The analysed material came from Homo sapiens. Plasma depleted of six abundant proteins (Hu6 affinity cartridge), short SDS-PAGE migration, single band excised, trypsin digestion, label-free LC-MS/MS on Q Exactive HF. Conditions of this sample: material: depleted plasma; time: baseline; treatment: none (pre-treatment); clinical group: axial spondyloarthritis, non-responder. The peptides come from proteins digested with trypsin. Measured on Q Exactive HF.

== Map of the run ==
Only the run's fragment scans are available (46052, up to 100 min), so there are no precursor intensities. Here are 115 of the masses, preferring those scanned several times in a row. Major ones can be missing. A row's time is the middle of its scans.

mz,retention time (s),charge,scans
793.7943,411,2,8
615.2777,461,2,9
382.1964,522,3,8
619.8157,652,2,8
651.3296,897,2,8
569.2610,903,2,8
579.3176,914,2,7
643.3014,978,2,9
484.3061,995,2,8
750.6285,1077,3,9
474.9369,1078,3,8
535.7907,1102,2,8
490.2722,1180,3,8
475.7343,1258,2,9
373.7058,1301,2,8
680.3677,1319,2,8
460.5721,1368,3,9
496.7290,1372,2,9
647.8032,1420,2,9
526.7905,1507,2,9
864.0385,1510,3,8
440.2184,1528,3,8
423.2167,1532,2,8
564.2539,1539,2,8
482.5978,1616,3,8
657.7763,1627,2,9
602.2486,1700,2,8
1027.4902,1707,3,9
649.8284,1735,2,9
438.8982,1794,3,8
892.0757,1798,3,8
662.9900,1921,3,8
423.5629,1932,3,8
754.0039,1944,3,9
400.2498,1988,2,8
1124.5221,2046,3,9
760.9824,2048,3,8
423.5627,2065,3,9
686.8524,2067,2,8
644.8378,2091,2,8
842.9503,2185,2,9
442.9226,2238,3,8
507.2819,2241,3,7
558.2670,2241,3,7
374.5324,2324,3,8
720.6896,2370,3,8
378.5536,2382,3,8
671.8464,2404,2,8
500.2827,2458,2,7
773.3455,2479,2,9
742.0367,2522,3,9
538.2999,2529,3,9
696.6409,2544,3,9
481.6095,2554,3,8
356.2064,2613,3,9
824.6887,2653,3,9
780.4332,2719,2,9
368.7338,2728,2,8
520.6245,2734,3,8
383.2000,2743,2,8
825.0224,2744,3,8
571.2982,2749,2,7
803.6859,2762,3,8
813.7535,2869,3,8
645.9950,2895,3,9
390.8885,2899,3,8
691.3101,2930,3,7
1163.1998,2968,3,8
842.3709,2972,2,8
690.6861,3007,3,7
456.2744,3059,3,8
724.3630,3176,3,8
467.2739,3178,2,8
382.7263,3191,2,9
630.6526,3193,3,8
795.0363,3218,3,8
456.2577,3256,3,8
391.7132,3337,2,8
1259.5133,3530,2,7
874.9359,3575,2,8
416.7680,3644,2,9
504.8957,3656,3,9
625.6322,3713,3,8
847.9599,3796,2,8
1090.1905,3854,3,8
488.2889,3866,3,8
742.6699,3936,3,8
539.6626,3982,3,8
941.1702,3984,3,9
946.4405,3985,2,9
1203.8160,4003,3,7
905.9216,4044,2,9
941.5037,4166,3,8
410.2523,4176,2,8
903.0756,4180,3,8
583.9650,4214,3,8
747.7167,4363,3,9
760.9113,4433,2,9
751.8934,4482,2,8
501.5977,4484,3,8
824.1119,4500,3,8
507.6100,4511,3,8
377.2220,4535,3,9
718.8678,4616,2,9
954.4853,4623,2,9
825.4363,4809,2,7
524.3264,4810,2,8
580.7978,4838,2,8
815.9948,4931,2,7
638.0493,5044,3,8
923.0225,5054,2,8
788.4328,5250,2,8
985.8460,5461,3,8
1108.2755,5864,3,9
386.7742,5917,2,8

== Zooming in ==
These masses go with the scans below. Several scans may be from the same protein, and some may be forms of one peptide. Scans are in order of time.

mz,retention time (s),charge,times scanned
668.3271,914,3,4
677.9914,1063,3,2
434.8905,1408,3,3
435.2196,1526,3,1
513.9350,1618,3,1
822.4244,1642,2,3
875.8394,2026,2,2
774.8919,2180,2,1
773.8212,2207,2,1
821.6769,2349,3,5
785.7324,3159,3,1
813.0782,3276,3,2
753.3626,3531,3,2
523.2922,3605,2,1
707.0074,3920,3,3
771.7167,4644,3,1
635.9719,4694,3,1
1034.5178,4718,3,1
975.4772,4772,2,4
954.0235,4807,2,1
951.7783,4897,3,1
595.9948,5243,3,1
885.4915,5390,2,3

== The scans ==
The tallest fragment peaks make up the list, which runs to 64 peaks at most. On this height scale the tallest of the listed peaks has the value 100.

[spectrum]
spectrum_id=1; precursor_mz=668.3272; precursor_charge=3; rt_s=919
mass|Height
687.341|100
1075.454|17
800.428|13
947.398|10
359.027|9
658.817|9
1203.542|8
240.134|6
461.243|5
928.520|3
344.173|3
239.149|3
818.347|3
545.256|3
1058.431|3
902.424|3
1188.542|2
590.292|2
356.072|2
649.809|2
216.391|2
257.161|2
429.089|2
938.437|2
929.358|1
What each peak is:
  461.243 y4
  590.292 y5
  687.341 y6
  344.173 y6++
  800.428 y7
  928.520 y8
  902.424 y16++
  545.256 b5
  818.347 b8
  947.398 b9
  1075.454 b10
  1203.542 b11
  658.817 b12++
  1058.431 b10-NH3
  649.809 b12-H2O++
  257.161 int QK
Proposed peptide: KATEDEGSEQKIPEATNR
Certainty: 0.99
Other possibilities: n/a

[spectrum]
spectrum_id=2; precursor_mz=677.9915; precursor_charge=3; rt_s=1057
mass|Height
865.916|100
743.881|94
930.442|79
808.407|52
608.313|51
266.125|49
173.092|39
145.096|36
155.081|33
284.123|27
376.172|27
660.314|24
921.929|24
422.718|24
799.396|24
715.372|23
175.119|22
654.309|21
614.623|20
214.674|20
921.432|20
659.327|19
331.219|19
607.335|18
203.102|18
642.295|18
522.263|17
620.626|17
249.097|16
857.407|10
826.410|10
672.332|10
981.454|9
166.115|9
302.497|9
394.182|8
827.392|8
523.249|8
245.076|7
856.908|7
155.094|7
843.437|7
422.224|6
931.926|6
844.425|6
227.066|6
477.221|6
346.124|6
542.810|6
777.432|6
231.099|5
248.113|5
What each peak is:
  175.119 y1
  331.219 y2
  166.115 y2++
  844.425 y7
  422.718 y7++
  607.335 y10++
  715.372 y12++
  743.881 y13++
  808.407 y14++
  865.916 y15++
  930.442 y16++
  620.626 y16+++
  654.309 y17+++
  173.092 b2
  826.410 y7-H2O
  827.392 y7-NH3
  799.396 y14-H2O++
  856.908 y15-H2O++
  857.407 y15-NH3++
  921.432 y16-H2O++
  921.929 y16-NH3++
  155.081 b2-H2O
  284.123 b3-H2O
  145.096 a2
  203.102 int TE-CO
  227.066 int ED-H2O
  231.099 int TE
  245.076 int ED
  346.124 int TED
Proposed peptide: ATEDEGSEQKIPEATN(deam)RR
Certainty: 0.80
Other possibilities: ATEDEGSEQ(deam)KIPEATNRR (0.15)
The site of the modification is ambiguous.

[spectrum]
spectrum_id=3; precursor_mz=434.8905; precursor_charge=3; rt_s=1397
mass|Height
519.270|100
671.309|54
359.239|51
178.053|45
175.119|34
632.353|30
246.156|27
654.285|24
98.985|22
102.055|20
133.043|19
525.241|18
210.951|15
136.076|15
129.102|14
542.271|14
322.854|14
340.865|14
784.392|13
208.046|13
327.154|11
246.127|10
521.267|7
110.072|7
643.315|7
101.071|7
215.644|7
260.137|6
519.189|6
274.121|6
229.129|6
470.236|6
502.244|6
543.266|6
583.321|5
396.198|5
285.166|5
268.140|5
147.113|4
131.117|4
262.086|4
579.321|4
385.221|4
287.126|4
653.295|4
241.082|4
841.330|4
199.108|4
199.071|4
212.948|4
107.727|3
What each peak is:
  175.119 y1
  246.156 y2
  359.239 y3
  519.270 y4
  260.137 y4++
  632.353 y5
  285.166 b2
  542.271 b4
  671.309 b5
  784.392 b6
  229.129 y2-NH3
  502.244 y4-NH3
  268.140 b2-NH3
  396.198 b3-NH3
  525.241 b4-NH3
  653.295 b5-H2O
  654.285 b5-NH3
  327.154 b5-H2O++
  101.071 a1
  643.315 a5
  246.127 int LC(cam)-CO
  274.121 int LC(cam)
  102.055 imm. E
  133.043 imm. C(cam)
Proposed peptide: QRQEELC(cam)LAR
Certainty: 0.99
Other possibilities: n/a

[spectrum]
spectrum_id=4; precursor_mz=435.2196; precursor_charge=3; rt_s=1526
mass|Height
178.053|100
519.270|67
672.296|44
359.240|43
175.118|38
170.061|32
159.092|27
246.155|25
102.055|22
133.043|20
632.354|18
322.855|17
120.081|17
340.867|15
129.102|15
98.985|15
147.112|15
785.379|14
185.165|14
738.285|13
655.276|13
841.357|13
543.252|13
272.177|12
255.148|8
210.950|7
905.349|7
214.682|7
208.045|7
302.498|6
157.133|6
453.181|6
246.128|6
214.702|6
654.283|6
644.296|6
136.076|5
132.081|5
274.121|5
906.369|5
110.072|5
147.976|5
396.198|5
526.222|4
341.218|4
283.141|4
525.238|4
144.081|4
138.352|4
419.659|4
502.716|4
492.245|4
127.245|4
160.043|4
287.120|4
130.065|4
Compared with scan 3, this peptide measures about 0.99 Da heavier. Recurring here: that scan's y1, y2, y3, y4 and y5. Moved by the same mass: that scan's b4 to 543.252, b5 to 672.296, b6 to 785.379.
What each peak is:
  175.118 y1
  246.155 y2
  359.240 y3
  519.270 y4
  632.354 y5
  543.252 b4
  672.296 b5
  785.379 b6
  396.198 b3-H2O
  525.238 b4-H2O
  526.222 b4-NH3
  654.283 b5-H2O
  644.296 a5
  102.055 imm. E
  133.043 imm. C(cam)
Proposed peptide: QRQ(deam)EELC(cam)LAR
Certainty: 0.55
Other possibilities: Q(deam)RQEELC(cam)LAR (0.45)
The site of the modification is ambiguous.

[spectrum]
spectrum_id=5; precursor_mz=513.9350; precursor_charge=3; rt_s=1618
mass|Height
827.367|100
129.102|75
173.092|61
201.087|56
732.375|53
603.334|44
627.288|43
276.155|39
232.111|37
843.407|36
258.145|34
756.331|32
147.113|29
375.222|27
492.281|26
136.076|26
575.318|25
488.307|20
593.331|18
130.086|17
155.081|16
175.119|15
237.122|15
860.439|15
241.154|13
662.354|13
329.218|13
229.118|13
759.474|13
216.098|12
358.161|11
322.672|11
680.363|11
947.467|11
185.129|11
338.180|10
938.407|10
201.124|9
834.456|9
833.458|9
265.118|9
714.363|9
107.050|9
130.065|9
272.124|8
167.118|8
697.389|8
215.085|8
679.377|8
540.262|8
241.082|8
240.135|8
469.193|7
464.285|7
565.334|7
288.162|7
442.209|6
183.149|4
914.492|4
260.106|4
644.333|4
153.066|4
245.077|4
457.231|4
What each peak is:
  147.113 y1
  276.155 y2
  375.222 y3
  488.307 y4
  603.334 y5
  732.375 y6
  860.439 y7
  947.467 y8
  329.218 b3
  492.281 b4
  593.331 b5
  680.363 b6
  129.102 y1-H2O
  130.086 y1-NH3
  258.145 y2-H2O
  714.363 y6-H2O
  843.407 y7-NH3
  575.318 b5-H2O
  288.162 b5-H2O++
  662.354 b6-H2O
  464.285 a4
  565.334 a5
  358.161 int EDL
  457.231 int EDLV
  136.076 imm. Y
Proposed peptide: KVTYTSQEDLVEK
Certainty: 0.99
Other possibilities: n/a

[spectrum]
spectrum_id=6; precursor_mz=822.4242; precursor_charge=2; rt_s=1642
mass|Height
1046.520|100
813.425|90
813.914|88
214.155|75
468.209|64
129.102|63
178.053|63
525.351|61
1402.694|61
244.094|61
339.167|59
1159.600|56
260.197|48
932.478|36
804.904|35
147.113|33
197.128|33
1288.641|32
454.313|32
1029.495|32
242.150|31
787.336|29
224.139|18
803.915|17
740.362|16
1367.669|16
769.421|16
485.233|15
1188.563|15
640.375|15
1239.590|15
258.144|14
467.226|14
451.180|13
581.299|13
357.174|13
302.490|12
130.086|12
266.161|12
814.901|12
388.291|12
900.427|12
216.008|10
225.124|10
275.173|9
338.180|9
What each peak is:
  147.113 y1
  260.197 y2
  388.291 y3
  525.351 y4
  640.375 y5
  769.421 y6
  932.478 y7
  1046.520 y8
  1159.600 y9
  1288.641 y10
  1402.694 y11
  242.150 b2
  485.233 b4
  129.102 y1-H2O
  130.086 y1-NH3
  1029.495 y8-NH3
  224.139 b2-H2O
  225.124 b2-NH3
  338.180 b3-H2O
  339.167 b3-NH3
  467.226 b4-H2O
  468.209 b4-NH3
  581.299 b5-NH3
  740.362 b12-H2O++
  214.155 a2
  813.425 p-H2O++
  813.914 p-NH3++
  244.094 int NE
  266.161 int HK
  357.174 int LNE
Proposed peptide: QLNEINYEDHKLK
Certainty: 0.99
Other possibilities: n/a

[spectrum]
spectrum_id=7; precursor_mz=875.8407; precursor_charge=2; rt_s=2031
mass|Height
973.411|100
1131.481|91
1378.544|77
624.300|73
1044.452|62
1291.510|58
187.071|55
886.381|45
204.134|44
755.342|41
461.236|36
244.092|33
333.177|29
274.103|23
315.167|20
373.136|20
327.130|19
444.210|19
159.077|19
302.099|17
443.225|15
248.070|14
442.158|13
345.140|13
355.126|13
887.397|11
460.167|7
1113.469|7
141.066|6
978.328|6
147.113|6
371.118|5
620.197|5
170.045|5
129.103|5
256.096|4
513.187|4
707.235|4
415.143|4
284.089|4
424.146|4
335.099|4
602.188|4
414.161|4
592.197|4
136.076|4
What each peak is:
  147.113 y1
  204.134 y2
  333.177 y3
  461.236 y4
  624.300 y5
  755.342 y6
  886.381 y7
  973.411 y8
  1044.452 y9
  1131.481 y10
  1291.510 y11
  1378.544 y12
  187.071 b2
  244.092 b3
  373.136 b4
  460.167 b5
  620.197 b6
  707.235 b7
  129.103 y1-H2O
  315.167 y3-H2O
  443.225 y4-H2O
  444.210 y4-NH3
  1113.469 y10-H2O
  355.126 b4-H2O
  442.158 b5-H2O
  602.188 b6-H2O
  978.328 b10-H2O
  159.077 a2
  345.140 a4
  248.070 int SC(cam)
  274.103 int GES
  284.089 int DGE-H2O
  302.099 int DGE
  513.187 int SMMY
  136.076 imm. Y
Proposed peptide: ADGESC(cam)SASMMYQEGK
Certainty: 0.99
Other possibilities: n/a

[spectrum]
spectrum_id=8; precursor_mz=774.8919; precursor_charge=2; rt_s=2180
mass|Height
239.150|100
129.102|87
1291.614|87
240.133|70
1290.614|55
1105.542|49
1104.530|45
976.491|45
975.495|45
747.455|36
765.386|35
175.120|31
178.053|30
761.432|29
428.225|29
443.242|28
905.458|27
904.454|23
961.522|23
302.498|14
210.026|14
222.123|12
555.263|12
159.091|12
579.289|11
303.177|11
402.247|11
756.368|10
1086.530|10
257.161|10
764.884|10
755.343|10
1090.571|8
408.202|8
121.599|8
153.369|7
What each peak is:
  175.120 y1
  905.458 y7
  976.491 y8
  1105.542 y9
  443.242 b4
  756.368 b7-H2O
  765.386 p-H2O++
Proposed peptide: LLESEAMNESLRR as its M+1 isotope
Certainty: 0.55
Other possibilities: n/a

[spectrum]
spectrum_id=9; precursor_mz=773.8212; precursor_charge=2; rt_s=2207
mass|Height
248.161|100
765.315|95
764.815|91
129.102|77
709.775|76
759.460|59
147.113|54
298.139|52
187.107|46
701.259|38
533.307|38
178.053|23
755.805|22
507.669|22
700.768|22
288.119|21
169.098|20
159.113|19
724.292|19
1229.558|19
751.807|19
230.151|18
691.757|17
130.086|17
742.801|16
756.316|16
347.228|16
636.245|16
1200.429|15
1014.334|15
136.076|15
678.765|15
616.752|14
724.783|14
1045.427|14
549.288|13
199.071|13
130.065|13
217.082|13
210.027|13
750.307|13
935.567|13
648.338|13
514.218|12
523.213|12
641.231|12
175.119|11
What each peak is:
  147.113 y1
  248.161 y2
  347.228 y3
  533.307 y4
  1045.427 y9
  523.213 y9++
  724.292 y13++
  187.107 b2
  1014.334 b10
  1200.429 b11
  129.102 y1-H2O
  130.086 y1-NH3
  230.151 y2-H2O
  514.218 y9-H2O++
  169.098 b2-H2O
  298.139 b3-H2O
  159.113 a2
  764.815 p-H2O++
  765.315 p-NH3++
  199.071 int SE-H2O
  217.082 int SE
  288.119 int SEA
Proposed peptide: VSEADSSNADWVTK plus a calcium ion in place of two protons (+37.947 Da), site not determined
Certainty: 0.90
Other possibilities: n/a

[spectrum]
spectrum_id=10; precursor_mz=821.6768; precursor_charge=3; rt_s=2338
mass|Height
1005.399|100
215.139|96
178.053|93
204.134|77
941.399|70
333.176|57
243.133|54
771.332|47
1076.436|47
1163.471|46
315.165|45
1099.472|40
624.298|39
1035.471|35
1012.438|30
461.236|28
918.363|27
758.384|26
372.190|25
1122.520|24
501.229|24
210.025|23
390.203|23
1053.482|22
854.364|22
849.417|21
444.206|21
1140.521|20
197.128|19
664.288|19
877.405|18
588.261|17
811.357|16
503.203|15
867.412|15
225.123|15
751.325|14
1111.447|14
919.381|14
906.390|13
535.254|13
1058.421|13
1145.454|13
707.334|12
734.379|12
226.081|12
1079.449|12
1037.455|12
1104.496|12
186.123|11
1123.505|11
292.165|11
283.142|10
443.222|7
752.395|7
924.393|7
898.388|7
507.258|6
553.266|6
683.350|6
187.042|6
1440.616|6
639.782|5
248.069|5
Relative to scan 7, the neutral mass is about 712.34 Da heavier. Recurring here: that scan's y2, y3, y4 and y5.
What each peak is:
  204.134 y2
  333.176 y3
  461.236 y4
  624.298 y5
  771.332 y6
  918.363 y7
  1005.399 y8
  503.203 y8++
  1076.436 y9
  1163.471 y10
  243.133 b2
  390.203 b3
  553.266 b4
  752.395 b6
  1053.482 b9
  1140.521 b10
  186.123 y2-H2O
  315.165 y3-H2O
  443.222 y4-H2O
  444.206 y4-NH3
  707.334 y6-CH4SO
  854.364 y7-CH4SO
  941.399 y8-CH4SO
  1012.438 y9-CH4SO
  1058.421 y9-H2O
  1099.472 y10-CH4SO
  1145.454 y10-H2O
  225.123 b2-H2O
  372.190 b3-H2O
  535.254 b4-H2O
  734.379 b6-H2O
  849.417 b7-H2O
  1035.471 b9-H2O
  1440.616 b13-H2O
  215.139 a2
  248.069 int SC(cam)
  292.165 int YK
Proposed peptide: ELFYKADGESC(cam)SASM(ox)M(ox)YQEGK
Certainty: 0.99
Other possibilities: n/a

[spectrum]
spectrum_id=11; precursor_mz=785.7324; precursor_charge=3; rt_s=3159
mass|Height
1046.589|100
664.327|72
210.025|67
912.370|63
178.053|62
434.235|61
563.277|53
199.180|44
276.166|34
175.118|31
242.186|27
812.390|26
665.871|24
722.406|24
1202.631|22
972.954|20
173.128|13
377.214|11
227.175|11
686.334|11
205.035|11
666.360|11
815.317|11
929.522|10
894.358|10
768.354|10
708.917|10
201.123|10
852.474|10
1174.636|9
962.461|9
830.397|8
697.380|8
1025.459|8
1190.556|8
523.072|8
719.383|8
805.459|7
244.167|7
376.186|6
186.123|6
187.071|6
What each peak is:
  175.118 y1
  276.166 y2
  377.214 y3
  434.235 y4
  563.277 y5
  664.327 y6
  815.317 y7
  912.370 y8
  1025.459 y9
  242.186 b2
  665.871 b11++
  722.406 b12++
  894.358 y8-H2O
  187.071 int EG
Proposed peptide: LKYGQTIRPIC(cam)LPC(triox)TEGTTR
Certainty: 0.90
Other possibilities: n/a

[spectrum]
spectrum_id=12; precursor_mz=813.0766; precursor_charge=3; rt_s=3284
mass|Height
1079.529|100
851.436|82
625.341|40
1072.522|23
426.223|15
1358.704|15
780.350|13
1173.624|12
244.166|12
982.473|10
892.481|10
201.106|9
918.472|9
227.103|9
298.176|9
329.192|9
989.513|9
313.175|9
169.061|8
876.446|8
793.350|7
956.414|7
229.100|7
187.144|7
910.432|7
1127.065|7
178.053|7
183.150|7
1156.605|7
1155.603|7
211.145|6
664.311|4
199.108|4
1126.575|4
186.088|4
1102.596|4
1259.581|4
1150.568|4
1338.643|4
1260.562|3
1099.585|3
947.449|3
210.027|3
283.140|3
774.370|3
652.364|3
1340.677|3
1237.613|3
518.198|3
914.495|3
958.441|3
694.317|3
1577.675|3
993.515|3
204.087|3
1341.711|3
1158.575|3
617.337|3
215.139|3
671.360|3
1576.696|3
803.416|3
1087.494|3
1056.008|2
What each peak is:
  329.192 y3
  625.341 y6
  313.175 y6++
  851.436 y8
  426.223 y8++
  982.473 y9
  1079.529 y10
  1150.568 y11
  1237.613 y12
  1338.643 y13
  1126.575 y21++
  186.088 b2
  283.140 b3
  1099.585 b10
  1358.704 b13
  169.061 b2-NH3
  1340.677 b13-H2O
  183.150 int PL-CO
  199.108 int PE-CO
  201.106 int PM-CO
  211.145 int PL
  227.103 int PE
  229.100 int PM
  298.176 int PLS
  652.364 int PLSPEK
Proposed peptide: GQPLSPEKYVTSAPMPEPQAPGR
Certainty: 0.90
Other possibilities: n/a

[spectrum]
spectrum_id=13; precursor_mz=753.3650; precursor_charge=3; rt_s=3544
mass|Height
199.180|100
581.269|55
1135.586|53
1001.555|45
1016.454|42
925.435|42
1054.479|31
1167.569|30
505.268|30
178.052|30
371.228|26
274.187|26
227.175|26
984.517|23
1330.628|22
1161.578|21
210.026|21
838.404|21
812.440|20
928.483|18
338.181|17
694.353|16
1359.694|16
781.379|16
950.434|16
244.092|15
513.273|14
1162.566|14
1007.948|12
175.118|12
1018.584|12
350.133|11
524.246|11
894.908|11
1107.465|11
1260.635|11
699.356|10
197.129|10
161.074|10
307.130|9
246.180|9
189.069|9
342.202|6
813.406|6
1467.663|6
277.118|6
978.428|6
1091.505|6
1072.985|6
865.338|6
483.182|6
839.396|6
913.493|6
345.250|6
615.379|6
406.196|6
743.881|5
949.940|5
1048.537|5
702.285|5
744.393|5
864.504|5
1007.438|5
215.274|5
What each peak is:
  175.118 y1
  338.181 y2
  524.246 y4
  581.269 y5
  694.353 y6
  781.379 y7
  838.404 y8
  925.435 y9
  1054.479 y10
  1167.569 y11
  1330.628 y12
  1467.663 y13
  894.908 y16++
  1016.454 y18++
  1072.985 y19++
  227.175 b2
  342.202 b3
  1091.505 b9
  839.396 b15++
  949.940 y17-H2O++
  950.434 y17-NH3++
  1007.438 y18-H2O++
  1007.948 y18-NH3++
  199.180 a2
  244.092 int DQ
  350.133 int GEY
  406.196 int YLQ(deam)
Proposed peptide: LIDQYGTHYLQ(deam)SGSLGGEYR
Certainty: 0.99
Other possibilities: n/a

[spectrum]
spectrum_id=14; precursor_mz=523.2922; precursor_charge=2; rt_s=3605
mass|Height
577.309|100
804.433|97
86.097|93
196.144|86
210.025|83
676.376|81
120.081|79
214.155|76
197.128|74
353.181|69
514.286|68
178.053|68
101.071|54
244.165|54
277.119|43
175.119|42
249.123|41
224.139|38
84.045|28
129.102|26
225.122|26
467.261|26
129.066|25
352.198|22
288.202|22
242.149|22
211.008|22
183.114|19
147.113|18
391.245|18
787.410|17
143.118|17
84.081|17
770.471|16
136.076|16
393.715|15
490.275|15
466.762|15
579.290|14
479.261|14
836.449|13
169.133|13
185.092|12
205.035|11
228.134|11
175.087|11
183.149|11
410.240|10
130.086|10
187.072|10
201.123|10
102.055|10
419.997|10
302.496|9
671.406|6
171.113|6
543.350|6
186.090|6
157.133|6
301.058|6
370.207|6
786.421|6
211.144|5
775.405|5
What each peak is:
  147.113 y1
  577.309 y5
  676.376 y6
  804.433 y7
  242.149 b2
  370.207 b3
  129.102 y1-H2O
  130.086 y1-NH3
  787.410 y7-NH3
  224.139 b2-H2O
  225.122 b2-NH3
  352.198 b3-H2O
  353.181 b3-NH3
  101.071 a1
  214.155 a2
  514.286 p-H2O++
  143.118 int VA-CO
  169.133 int PV-CO
  171.113 int VA
  197.128 int PV
  228.134 int QV
  84.045 imm. Q-NH3
  84.081 imm. K-NH3
  86.097 imm. L/I
Proposed peptide: QLQVAM(diox)PVK
Certainty: 0.85
Other possibilities: n/a

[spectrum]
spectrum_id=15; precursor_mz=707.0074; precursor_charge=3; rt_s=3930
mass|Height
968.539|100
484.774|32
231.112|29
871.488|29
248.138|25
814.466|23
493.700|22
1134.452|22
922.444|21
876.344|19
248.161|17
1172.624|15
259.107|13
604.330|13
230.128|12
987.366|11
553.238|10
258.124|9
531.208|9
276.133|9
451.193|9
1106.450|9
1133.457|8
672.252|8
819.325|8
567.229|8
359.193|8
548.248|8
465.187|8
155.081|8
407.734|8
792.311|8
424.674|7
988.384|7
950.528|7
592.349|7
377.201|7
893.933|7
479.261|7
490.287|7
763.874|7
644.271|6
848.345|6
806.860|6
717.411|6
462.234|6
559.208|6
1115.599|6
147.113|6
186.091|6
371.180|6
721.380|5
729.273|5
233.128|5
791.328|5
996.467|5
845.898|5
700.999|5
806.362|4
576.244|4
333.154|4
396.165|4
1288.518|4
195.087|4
What each peak is:
  147.113 y1
  248.161 y2
  377.201 y3
  490.287 y4
  604.330 y5
  717.411 y6
  814.466 y7
  407.734 y7++
  871.488 y8
  968.539 y9
  484.774 y9++
  1115.599 y10
  1172.624 y11
  763.874 y14++
  893.933 y16++
  922.444 y17++
  276.133 b2
  333.154 b3
  576.244 b10++
  359.193 y3-H2O
  950.528 y9-H2O
  258.124 b2-H2O
  259.107 b2-NH3
  792.311 b7-H2O
  465.187 b8-H2O++
  987.366 b9-NH3
  493.700 b9-H2O++
  1133.457 b10-H2O
  1134.452 b10-NH3
  567.229 b10-H2O++
  1288.518 b12-NH3
  644.271 b12-H2O++
  806.362 b15-H2O++
  806.860 b15-NH3++
  248.138 a2
  700.999 p-H2O+++
  155.081 int GP
  195.087 int GH
  479.261 int PGPLN
  592.349 int PGPLNI
  672.252 int PYC(cam)GHG
Proposed peptide: QFGPYC(cam)GHGFPGPLNIETK
Certainty: 0.99
Other possibilities: n/a

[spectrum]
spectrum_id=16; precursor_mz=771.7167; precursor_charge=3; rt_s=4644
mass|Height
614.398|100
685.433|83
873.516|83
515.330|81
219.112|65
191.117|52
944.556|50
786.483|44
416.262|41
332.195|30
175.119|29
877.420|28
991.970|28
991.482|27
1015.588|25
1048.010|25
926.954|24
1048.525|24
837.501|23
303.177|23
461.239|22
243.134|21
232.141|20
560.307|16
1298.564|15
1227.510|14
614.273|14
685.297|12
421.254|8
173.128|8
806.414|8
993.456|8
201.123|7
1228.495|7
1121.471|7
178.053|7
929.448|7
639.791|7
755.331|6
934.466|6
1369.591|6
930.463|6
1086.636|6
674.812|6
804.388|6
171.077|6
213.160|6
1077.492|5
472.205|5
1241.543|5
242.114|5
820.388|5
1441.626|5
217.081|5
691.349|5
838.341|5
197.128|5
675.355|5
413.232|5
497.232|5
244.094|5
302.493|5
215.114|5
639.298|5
What each peak is:
  175.119 y1
  232.141 y2
  303.177 y3
  416.262 y4
  515.330 y5
  614.398 y6
  685.433 y7
  786.483 y8
  873.516 y9
  944.556 y10
  1015.588 y11
  1086.636 y12
  691.349 y15++
  820.388 y17++
  877.420 y18++
  926.954 y19++
  991.482 y20++
  1048.010 y21++
  219.112 b2
  332.195 b3
  461.239 b4
  560.307 b5
  1227.510 b11
  1298.564 b12
  1369.591 b13
  215.114 y2-NH3
  191.117 a2
  213.160 int VI
  243.134 int LE
  244.094 int NE
  472.205 int EVNE
Proposed peptide: AFLEVNEEGSEAAASTAVVIAGR plus a sodium ion in place of a proton (+21.982 Da), site not determined
Certainty: 0.90
Other possibilities: n/a

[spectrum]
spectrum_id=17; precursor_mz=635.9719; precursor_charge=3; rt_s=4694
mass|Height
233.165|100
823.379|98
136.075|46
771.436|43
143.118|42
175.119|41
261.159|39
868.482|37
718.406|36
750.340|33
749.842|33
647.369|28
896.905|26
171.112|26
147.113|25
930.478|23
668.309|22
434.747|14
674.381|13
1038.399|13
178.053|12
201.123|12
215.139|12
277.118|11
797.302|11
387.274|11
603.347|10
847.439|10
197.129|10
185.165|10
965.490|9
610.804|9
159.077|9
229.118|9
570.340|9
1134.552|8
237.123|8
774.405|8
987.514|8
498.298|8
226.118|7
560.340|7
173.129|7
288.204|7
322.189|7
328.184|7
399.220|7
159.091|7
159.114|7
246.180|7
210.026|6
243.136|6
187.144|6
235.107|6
What each peak is:
  175.119 y1
  288.204 y2
  387.274 y3
  603.347 y5
  674.381 y6
  771.436 y7
  868.482 y8
  434.747 y8++
  610.804 y11++
  668.309 y12++
  749.842 y13++
  823.379 y14++
  896.905 y15++
  261.159 b2
  498.298 y4-H2O
  965.490 y9-NH3
  233.165 a2
  159.077 int AS
  201.123 int EV-CO
  229.118 int EV
  136.075 imm. Y
  750.340 y13++ isotope
Proposed peptide: IFFYDSENPPASEVLR with a sodium ion in place of a proton (+21.982 Da) (unlocalised)
Certainty: 0.90
Other possibilities: n/a

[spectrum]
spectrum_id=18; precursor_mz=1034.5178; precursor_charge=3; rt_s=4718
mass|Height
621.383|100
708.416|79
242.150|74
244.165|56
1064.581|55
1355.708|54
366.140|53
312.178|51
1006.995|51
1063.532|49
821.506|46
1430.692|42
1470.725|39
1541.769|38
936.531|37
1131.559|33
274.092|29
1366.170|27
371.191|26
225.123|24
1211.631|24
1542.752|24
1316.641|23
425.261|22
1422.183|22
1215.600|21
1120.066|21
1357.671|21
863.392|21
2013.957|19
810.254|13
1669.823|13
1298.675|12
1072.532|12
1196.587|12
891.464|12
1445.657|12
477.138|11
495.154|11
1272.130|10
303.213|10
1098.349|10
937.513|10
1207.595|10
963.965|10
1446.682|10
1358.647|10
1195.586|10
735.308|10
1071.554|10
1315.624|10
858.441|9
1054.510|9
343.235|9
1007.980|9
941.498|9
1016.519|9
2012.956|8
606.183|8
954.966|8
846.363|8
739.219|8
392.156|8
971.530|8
What each peak is:
  312.178 y2
  425.261 y3
  621.383 y5
  708.416 y6
  821.506 y7
  936.531 y8
  1064.581 y9
  1211.631 y10
  1298.675 y11
  1355.708 y12
  1470.725 y13
  1541.769 y14
  1669.823 y15
  2012.956 y18
  1006.995 y18++
  1063.532 y19++
  1120.066 y20++
  1272.130 y22++
  1366.170 y24++
  1430.692 y25++
  242.150 b2
  371.191 b3
  863.392 b7
  954.966 y17-NH3++
  1054.510 y19-H2O++
  1357.671 y24-NH3++
  1422.183 y25-NH3++
  225.123 b2-NH3
  846.363 b7-NH3
  1071.554 b9-H2O
  1072.532 b9-NH3
  1542.752 b13-H2O
  392.156 int SNW(kyn)
  2013.957 y18 isotope
Proposed peptide: LQETSNW(kyn)LLSQQQADGSFQDLSPVIHR
Certainty: 0.85
Other possibilities: n/a

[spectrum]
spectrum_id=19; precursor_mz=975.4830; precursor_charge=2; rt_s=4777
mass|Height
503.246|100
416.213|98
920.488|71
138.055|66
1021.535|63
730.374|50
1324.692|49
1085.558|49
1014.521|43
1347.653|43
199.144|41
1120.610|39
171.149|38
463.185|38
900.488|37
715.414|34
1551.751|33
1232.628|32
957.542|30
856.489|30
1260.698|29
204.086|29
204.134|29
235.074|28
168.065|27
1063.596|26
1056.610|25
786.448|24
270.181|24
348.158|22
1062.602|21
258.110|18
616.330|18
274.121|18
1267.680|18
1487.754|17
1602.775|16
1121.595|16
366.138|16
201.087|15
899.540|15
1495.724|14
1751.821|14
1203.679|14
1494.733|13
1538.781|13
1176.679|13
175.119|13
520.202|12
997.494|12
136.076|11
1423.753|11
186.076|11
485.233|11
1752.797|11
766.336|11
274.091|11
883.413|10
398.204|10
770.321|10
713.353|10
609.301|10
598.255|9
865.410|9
What each peak is:
  204.134 y2
  416.213 y4
  503.246 y5
  616.330 y6
  730.374 y7
  1014.521 y10
  1085.558 y11
  1232.628 y12
  1347.653 y13
  1494.733 y14
  1551.751 y15
  1751.821 y17
  199.144 b2
  270.181 b3
  865.410 b8
  398.204 y4-H2O
  485.233 y5-H2O
  713.353 y7-NH3
  997.494 y10-NH3
  171.149 a2
  201.087 int AE
  258.110 int AEG
  1495.724 y14 isotope
Proposed peptide: VVAEGFDFANGINISPDGK
Certainty: 0.99
Other possibilities: n/a

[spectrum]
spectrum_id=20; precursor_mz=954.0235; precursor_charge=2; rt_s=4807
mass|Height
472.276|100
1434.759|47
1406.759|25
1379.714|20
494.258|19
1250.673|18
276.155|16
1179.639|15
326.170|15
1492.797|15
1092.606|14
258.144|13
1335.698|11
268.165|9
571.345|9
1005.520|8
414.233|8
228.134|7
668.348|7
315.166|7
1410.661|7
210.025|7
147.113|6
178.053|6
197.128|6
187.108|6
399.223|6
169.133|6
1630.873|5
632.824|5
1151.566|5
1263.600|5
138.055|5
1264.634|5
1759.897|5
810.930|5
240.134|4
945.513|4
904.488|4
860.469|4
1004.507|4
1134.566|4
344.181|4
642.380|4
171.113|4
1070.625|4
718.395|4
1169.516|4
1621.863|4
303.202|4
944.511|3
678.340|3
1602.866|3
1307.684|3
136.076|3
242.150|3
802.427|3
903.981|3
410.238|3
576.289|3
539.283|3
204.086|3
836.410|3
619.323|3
What each peak is: none made
Proposed peptide: not identified

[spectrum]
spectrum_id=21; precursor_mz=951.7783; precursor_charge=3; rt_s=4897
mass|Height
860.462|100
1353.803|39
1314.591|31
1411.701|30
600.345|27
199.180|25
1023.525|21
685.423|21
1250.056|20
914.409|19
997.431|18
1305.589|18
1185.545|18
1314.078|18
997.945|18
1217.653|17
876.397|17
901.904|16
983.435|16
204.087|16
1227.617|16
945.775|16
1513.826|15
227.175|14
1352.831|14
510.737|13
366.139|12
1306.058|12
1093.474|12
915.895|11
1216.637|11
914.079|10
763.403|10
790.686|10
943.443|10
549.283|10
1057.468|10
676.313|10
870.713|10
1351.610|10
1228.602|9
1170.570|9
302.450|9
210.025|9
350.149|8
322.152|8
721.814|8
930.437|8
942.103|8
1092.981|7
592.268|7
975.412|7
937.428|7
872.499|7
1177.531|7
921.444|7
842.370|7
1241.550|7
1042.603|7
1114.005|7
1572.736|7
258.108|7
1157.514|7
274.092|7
What each peak is:
  600.345 y5
  763.403 y6
  860.462 y7
  1023.525 y8
  1227.617 y10
  1411.701 y12
  1057.468 y17++
  1092.981 y18++
  1250.056 y21++
  1314.078 y22++
  914.079 y23+++
  227.175 b2
  1241.550 y21-NH3++
  199.180 a2
  945.775 p-H2O+++
  914.409 y23+++ isotope
  1093.474 y18++ isotope
  1314.591 y22++ isotope
Proposed peptide: LLQEGQALEYVC(cam)PSGFYPYPVQTR and a calcium ion in place of two protons (+37.947 Da), position not fixed by the fragments
Certainty: 0.40
Other possibilities: n/a

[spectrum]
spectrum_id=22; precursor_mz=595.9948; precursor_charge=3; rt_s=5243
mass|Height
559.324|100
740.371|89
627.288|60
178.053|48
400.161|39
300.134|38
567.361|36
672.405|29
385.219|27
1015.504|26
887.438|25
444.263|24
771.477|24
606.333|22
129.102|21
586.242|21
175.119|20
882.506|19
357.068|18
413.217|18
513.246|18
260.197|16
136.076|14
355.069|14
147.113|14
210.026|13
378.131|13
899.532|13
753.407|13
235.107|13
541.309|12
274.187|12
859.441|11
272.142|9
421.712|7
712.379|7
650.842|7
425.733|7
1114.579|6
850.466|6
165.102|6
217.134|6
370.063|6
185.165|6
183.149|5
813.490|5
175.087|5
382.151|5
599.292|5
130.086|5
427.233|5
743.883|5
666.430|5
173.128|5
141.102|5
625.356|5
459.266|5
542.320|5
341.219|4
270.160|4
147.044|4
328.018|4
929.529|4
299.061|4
What each peak is:
  147.113 y1
  260.197 y2
  559.324 y4
  672.405 y5
  771.477 y6
  899.532 y7
  400.161 b3
  513.246 b4
  627.288 b5
  740.371 b6
  887.438 b7
  1015.504 b8
  129.102 y1-H2O
  130.086 y1-NH3
  444.263 y3-H2O
  882.506 y7-NH3
  382.151 b3-H2O
  235.107 a2
  599.292 a5
  712.379 a6
  859.441 a7
  300.134 int PW(ox)
  341.219 int INL
  413.217 int LPW(ox)
Proposed peptide: DFHINLFQVLPW(ox)LK
Certainty: 0.70
Other possibilities: DFHINLFQVLP(ox)WLK (0.05)
The site of the modification is ambiguous.

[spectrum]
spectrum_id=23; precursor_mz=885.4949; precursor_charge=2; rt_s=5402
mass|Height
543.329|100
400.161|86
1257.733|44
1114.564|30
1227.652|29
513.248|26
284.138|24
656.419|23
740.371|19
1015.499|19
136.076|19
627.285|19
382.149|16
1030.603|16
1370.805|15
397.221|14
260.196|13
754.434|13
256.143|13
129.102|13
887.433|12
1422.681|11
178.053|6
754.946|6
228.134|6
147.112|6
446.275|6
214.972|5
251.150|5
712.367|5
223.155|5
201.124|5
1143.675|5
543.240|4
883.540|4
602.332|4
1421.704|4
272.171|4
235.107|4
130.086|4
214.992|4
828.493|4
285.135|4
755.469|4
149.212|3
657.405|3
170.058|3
What each peak is:
  147.112 y1
  260.196 y2
  446.275 y3
  543.329 y4
  656.419 y5
  755.469 y6
  883.540 y7
  1030.603 y8
  1143.675 y9
  1257.733 y10
  1370.805 y11
  754.434 y12++
  400.161 b3
  513.248 b4
  627.285 b5
  740.371 b6
  887.433 b7
  1015.499 b8
  1114.564 b9
  1227.652 b10
  129.102 y1-H2O
  130.086 y1-NH3
  382.149 b3-H2O
  235.107 a2
  223.155 int HI-CO
  228.134 int IN
  251.150 int HI
  256.143 int PW-CO
  284.138 int PW
  285.135 int FH
  397.221 int LPW
Proposed peptide: DFHINLFQVLPWLK
Certainty: 0.99
Other possibilities: n/a

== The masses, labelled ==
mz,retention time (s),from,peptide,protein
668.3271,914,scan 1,KATEDEGSEQKIPEATNR,SERPINC1
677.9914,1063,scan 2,ATEDEGSEQKIPEATN(deam)RR (site uncertain),SERPINC1
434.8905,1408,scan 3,QRQEELC(cam)LAR,RBP4
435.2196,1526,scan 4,QRQ(deam)EELC(cam)LAR (site uncertain),RBP4
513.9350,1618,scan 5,KVTYTSQEDLVEK,CFI
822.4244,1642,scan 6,QLNEINYEDHKLK,CFB
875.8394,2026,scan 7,ADGESC(cam)SASMMYQEGK,SERPINC1
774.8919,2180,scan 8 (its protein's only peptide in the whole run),LLESEAMNESLRR as its M+1 isotope (uncertain),"KIF21B, if the peptide is right (rests on one peptide)"
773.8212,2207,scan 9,"VSEADSSNADWVTK plus a calcium ion in place of two protons (+37.947 Da), site not determined",CFB
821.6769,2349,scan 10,ELFYKADGESC(cam)SASM(ox)M(ox)YQEGK,SERPINC1
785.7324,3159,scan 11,LKYGQTIRPIC(cam)LPC(triox)TEGTTR,CFB
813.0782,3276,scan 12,GQPLSPEKYVTSAPMPEPQAPGR,IGHM
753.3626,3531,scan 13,LIDQYGTHYLQ(deam)SGSLGGEYR,C7
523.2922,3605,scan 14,QLQVAM(diox)PVK,IL1RAP
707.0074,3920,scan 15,QFGPYC(cam)GHGFPGPLNIETK,C1S
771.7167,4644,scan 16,"AFLEVNEEGSEAAASTAVVIAGR and a sodium ion in place of a proton (+21.982 Da), position not fixed by the fragments",SERPINC1
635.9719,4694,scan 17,IFFYDSENPPASEVLR with a sodium ion in place of a proton (+21.982 Da) (unlocalised),PON1
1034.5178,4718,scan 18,LQETSNW(kyn)LLSQQQADGSFQDLSPVIHR,C4B
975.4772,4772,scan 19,VVAEGFDFANGINISPDGK,PON1
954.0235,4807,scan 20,no label,-
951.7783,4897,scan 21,LLQEGQALEYVC(cam)PSGFYPYPVQTR + a calcium ion in place of two protons (+37.947 Da) (site open) (only a guess),"CFB, if the peptide is right"
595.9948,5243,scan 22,DFHINLFQVLPW(ox)LK (uncertain),"CFB, if the peptide is right"
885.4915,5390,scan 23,DFHINLFQVLPWLK,CFB

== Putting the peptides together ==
- Scans 1, 2, 7, 10 and 16: 5 peptides of Antithrombin-III (SERPINC1, P01008). These scans cover residues 61-79, 269-289 and 403-425 of its 464 residues.
- Scans 6, 9, 11 and 23: 4 peptides of Complement factor B (CFB, P00751). These scans cover residues 324-350, 586-605 and 740-753 of its 764 residues. Scans 21 and 22 may belong here too.
- Scans 17 and 19: 2 peptides of Serum paraoxonase/arylesterase 1 (PON1, P27169). These scans cover residues 215-233 and 291-306 of its 355 residues.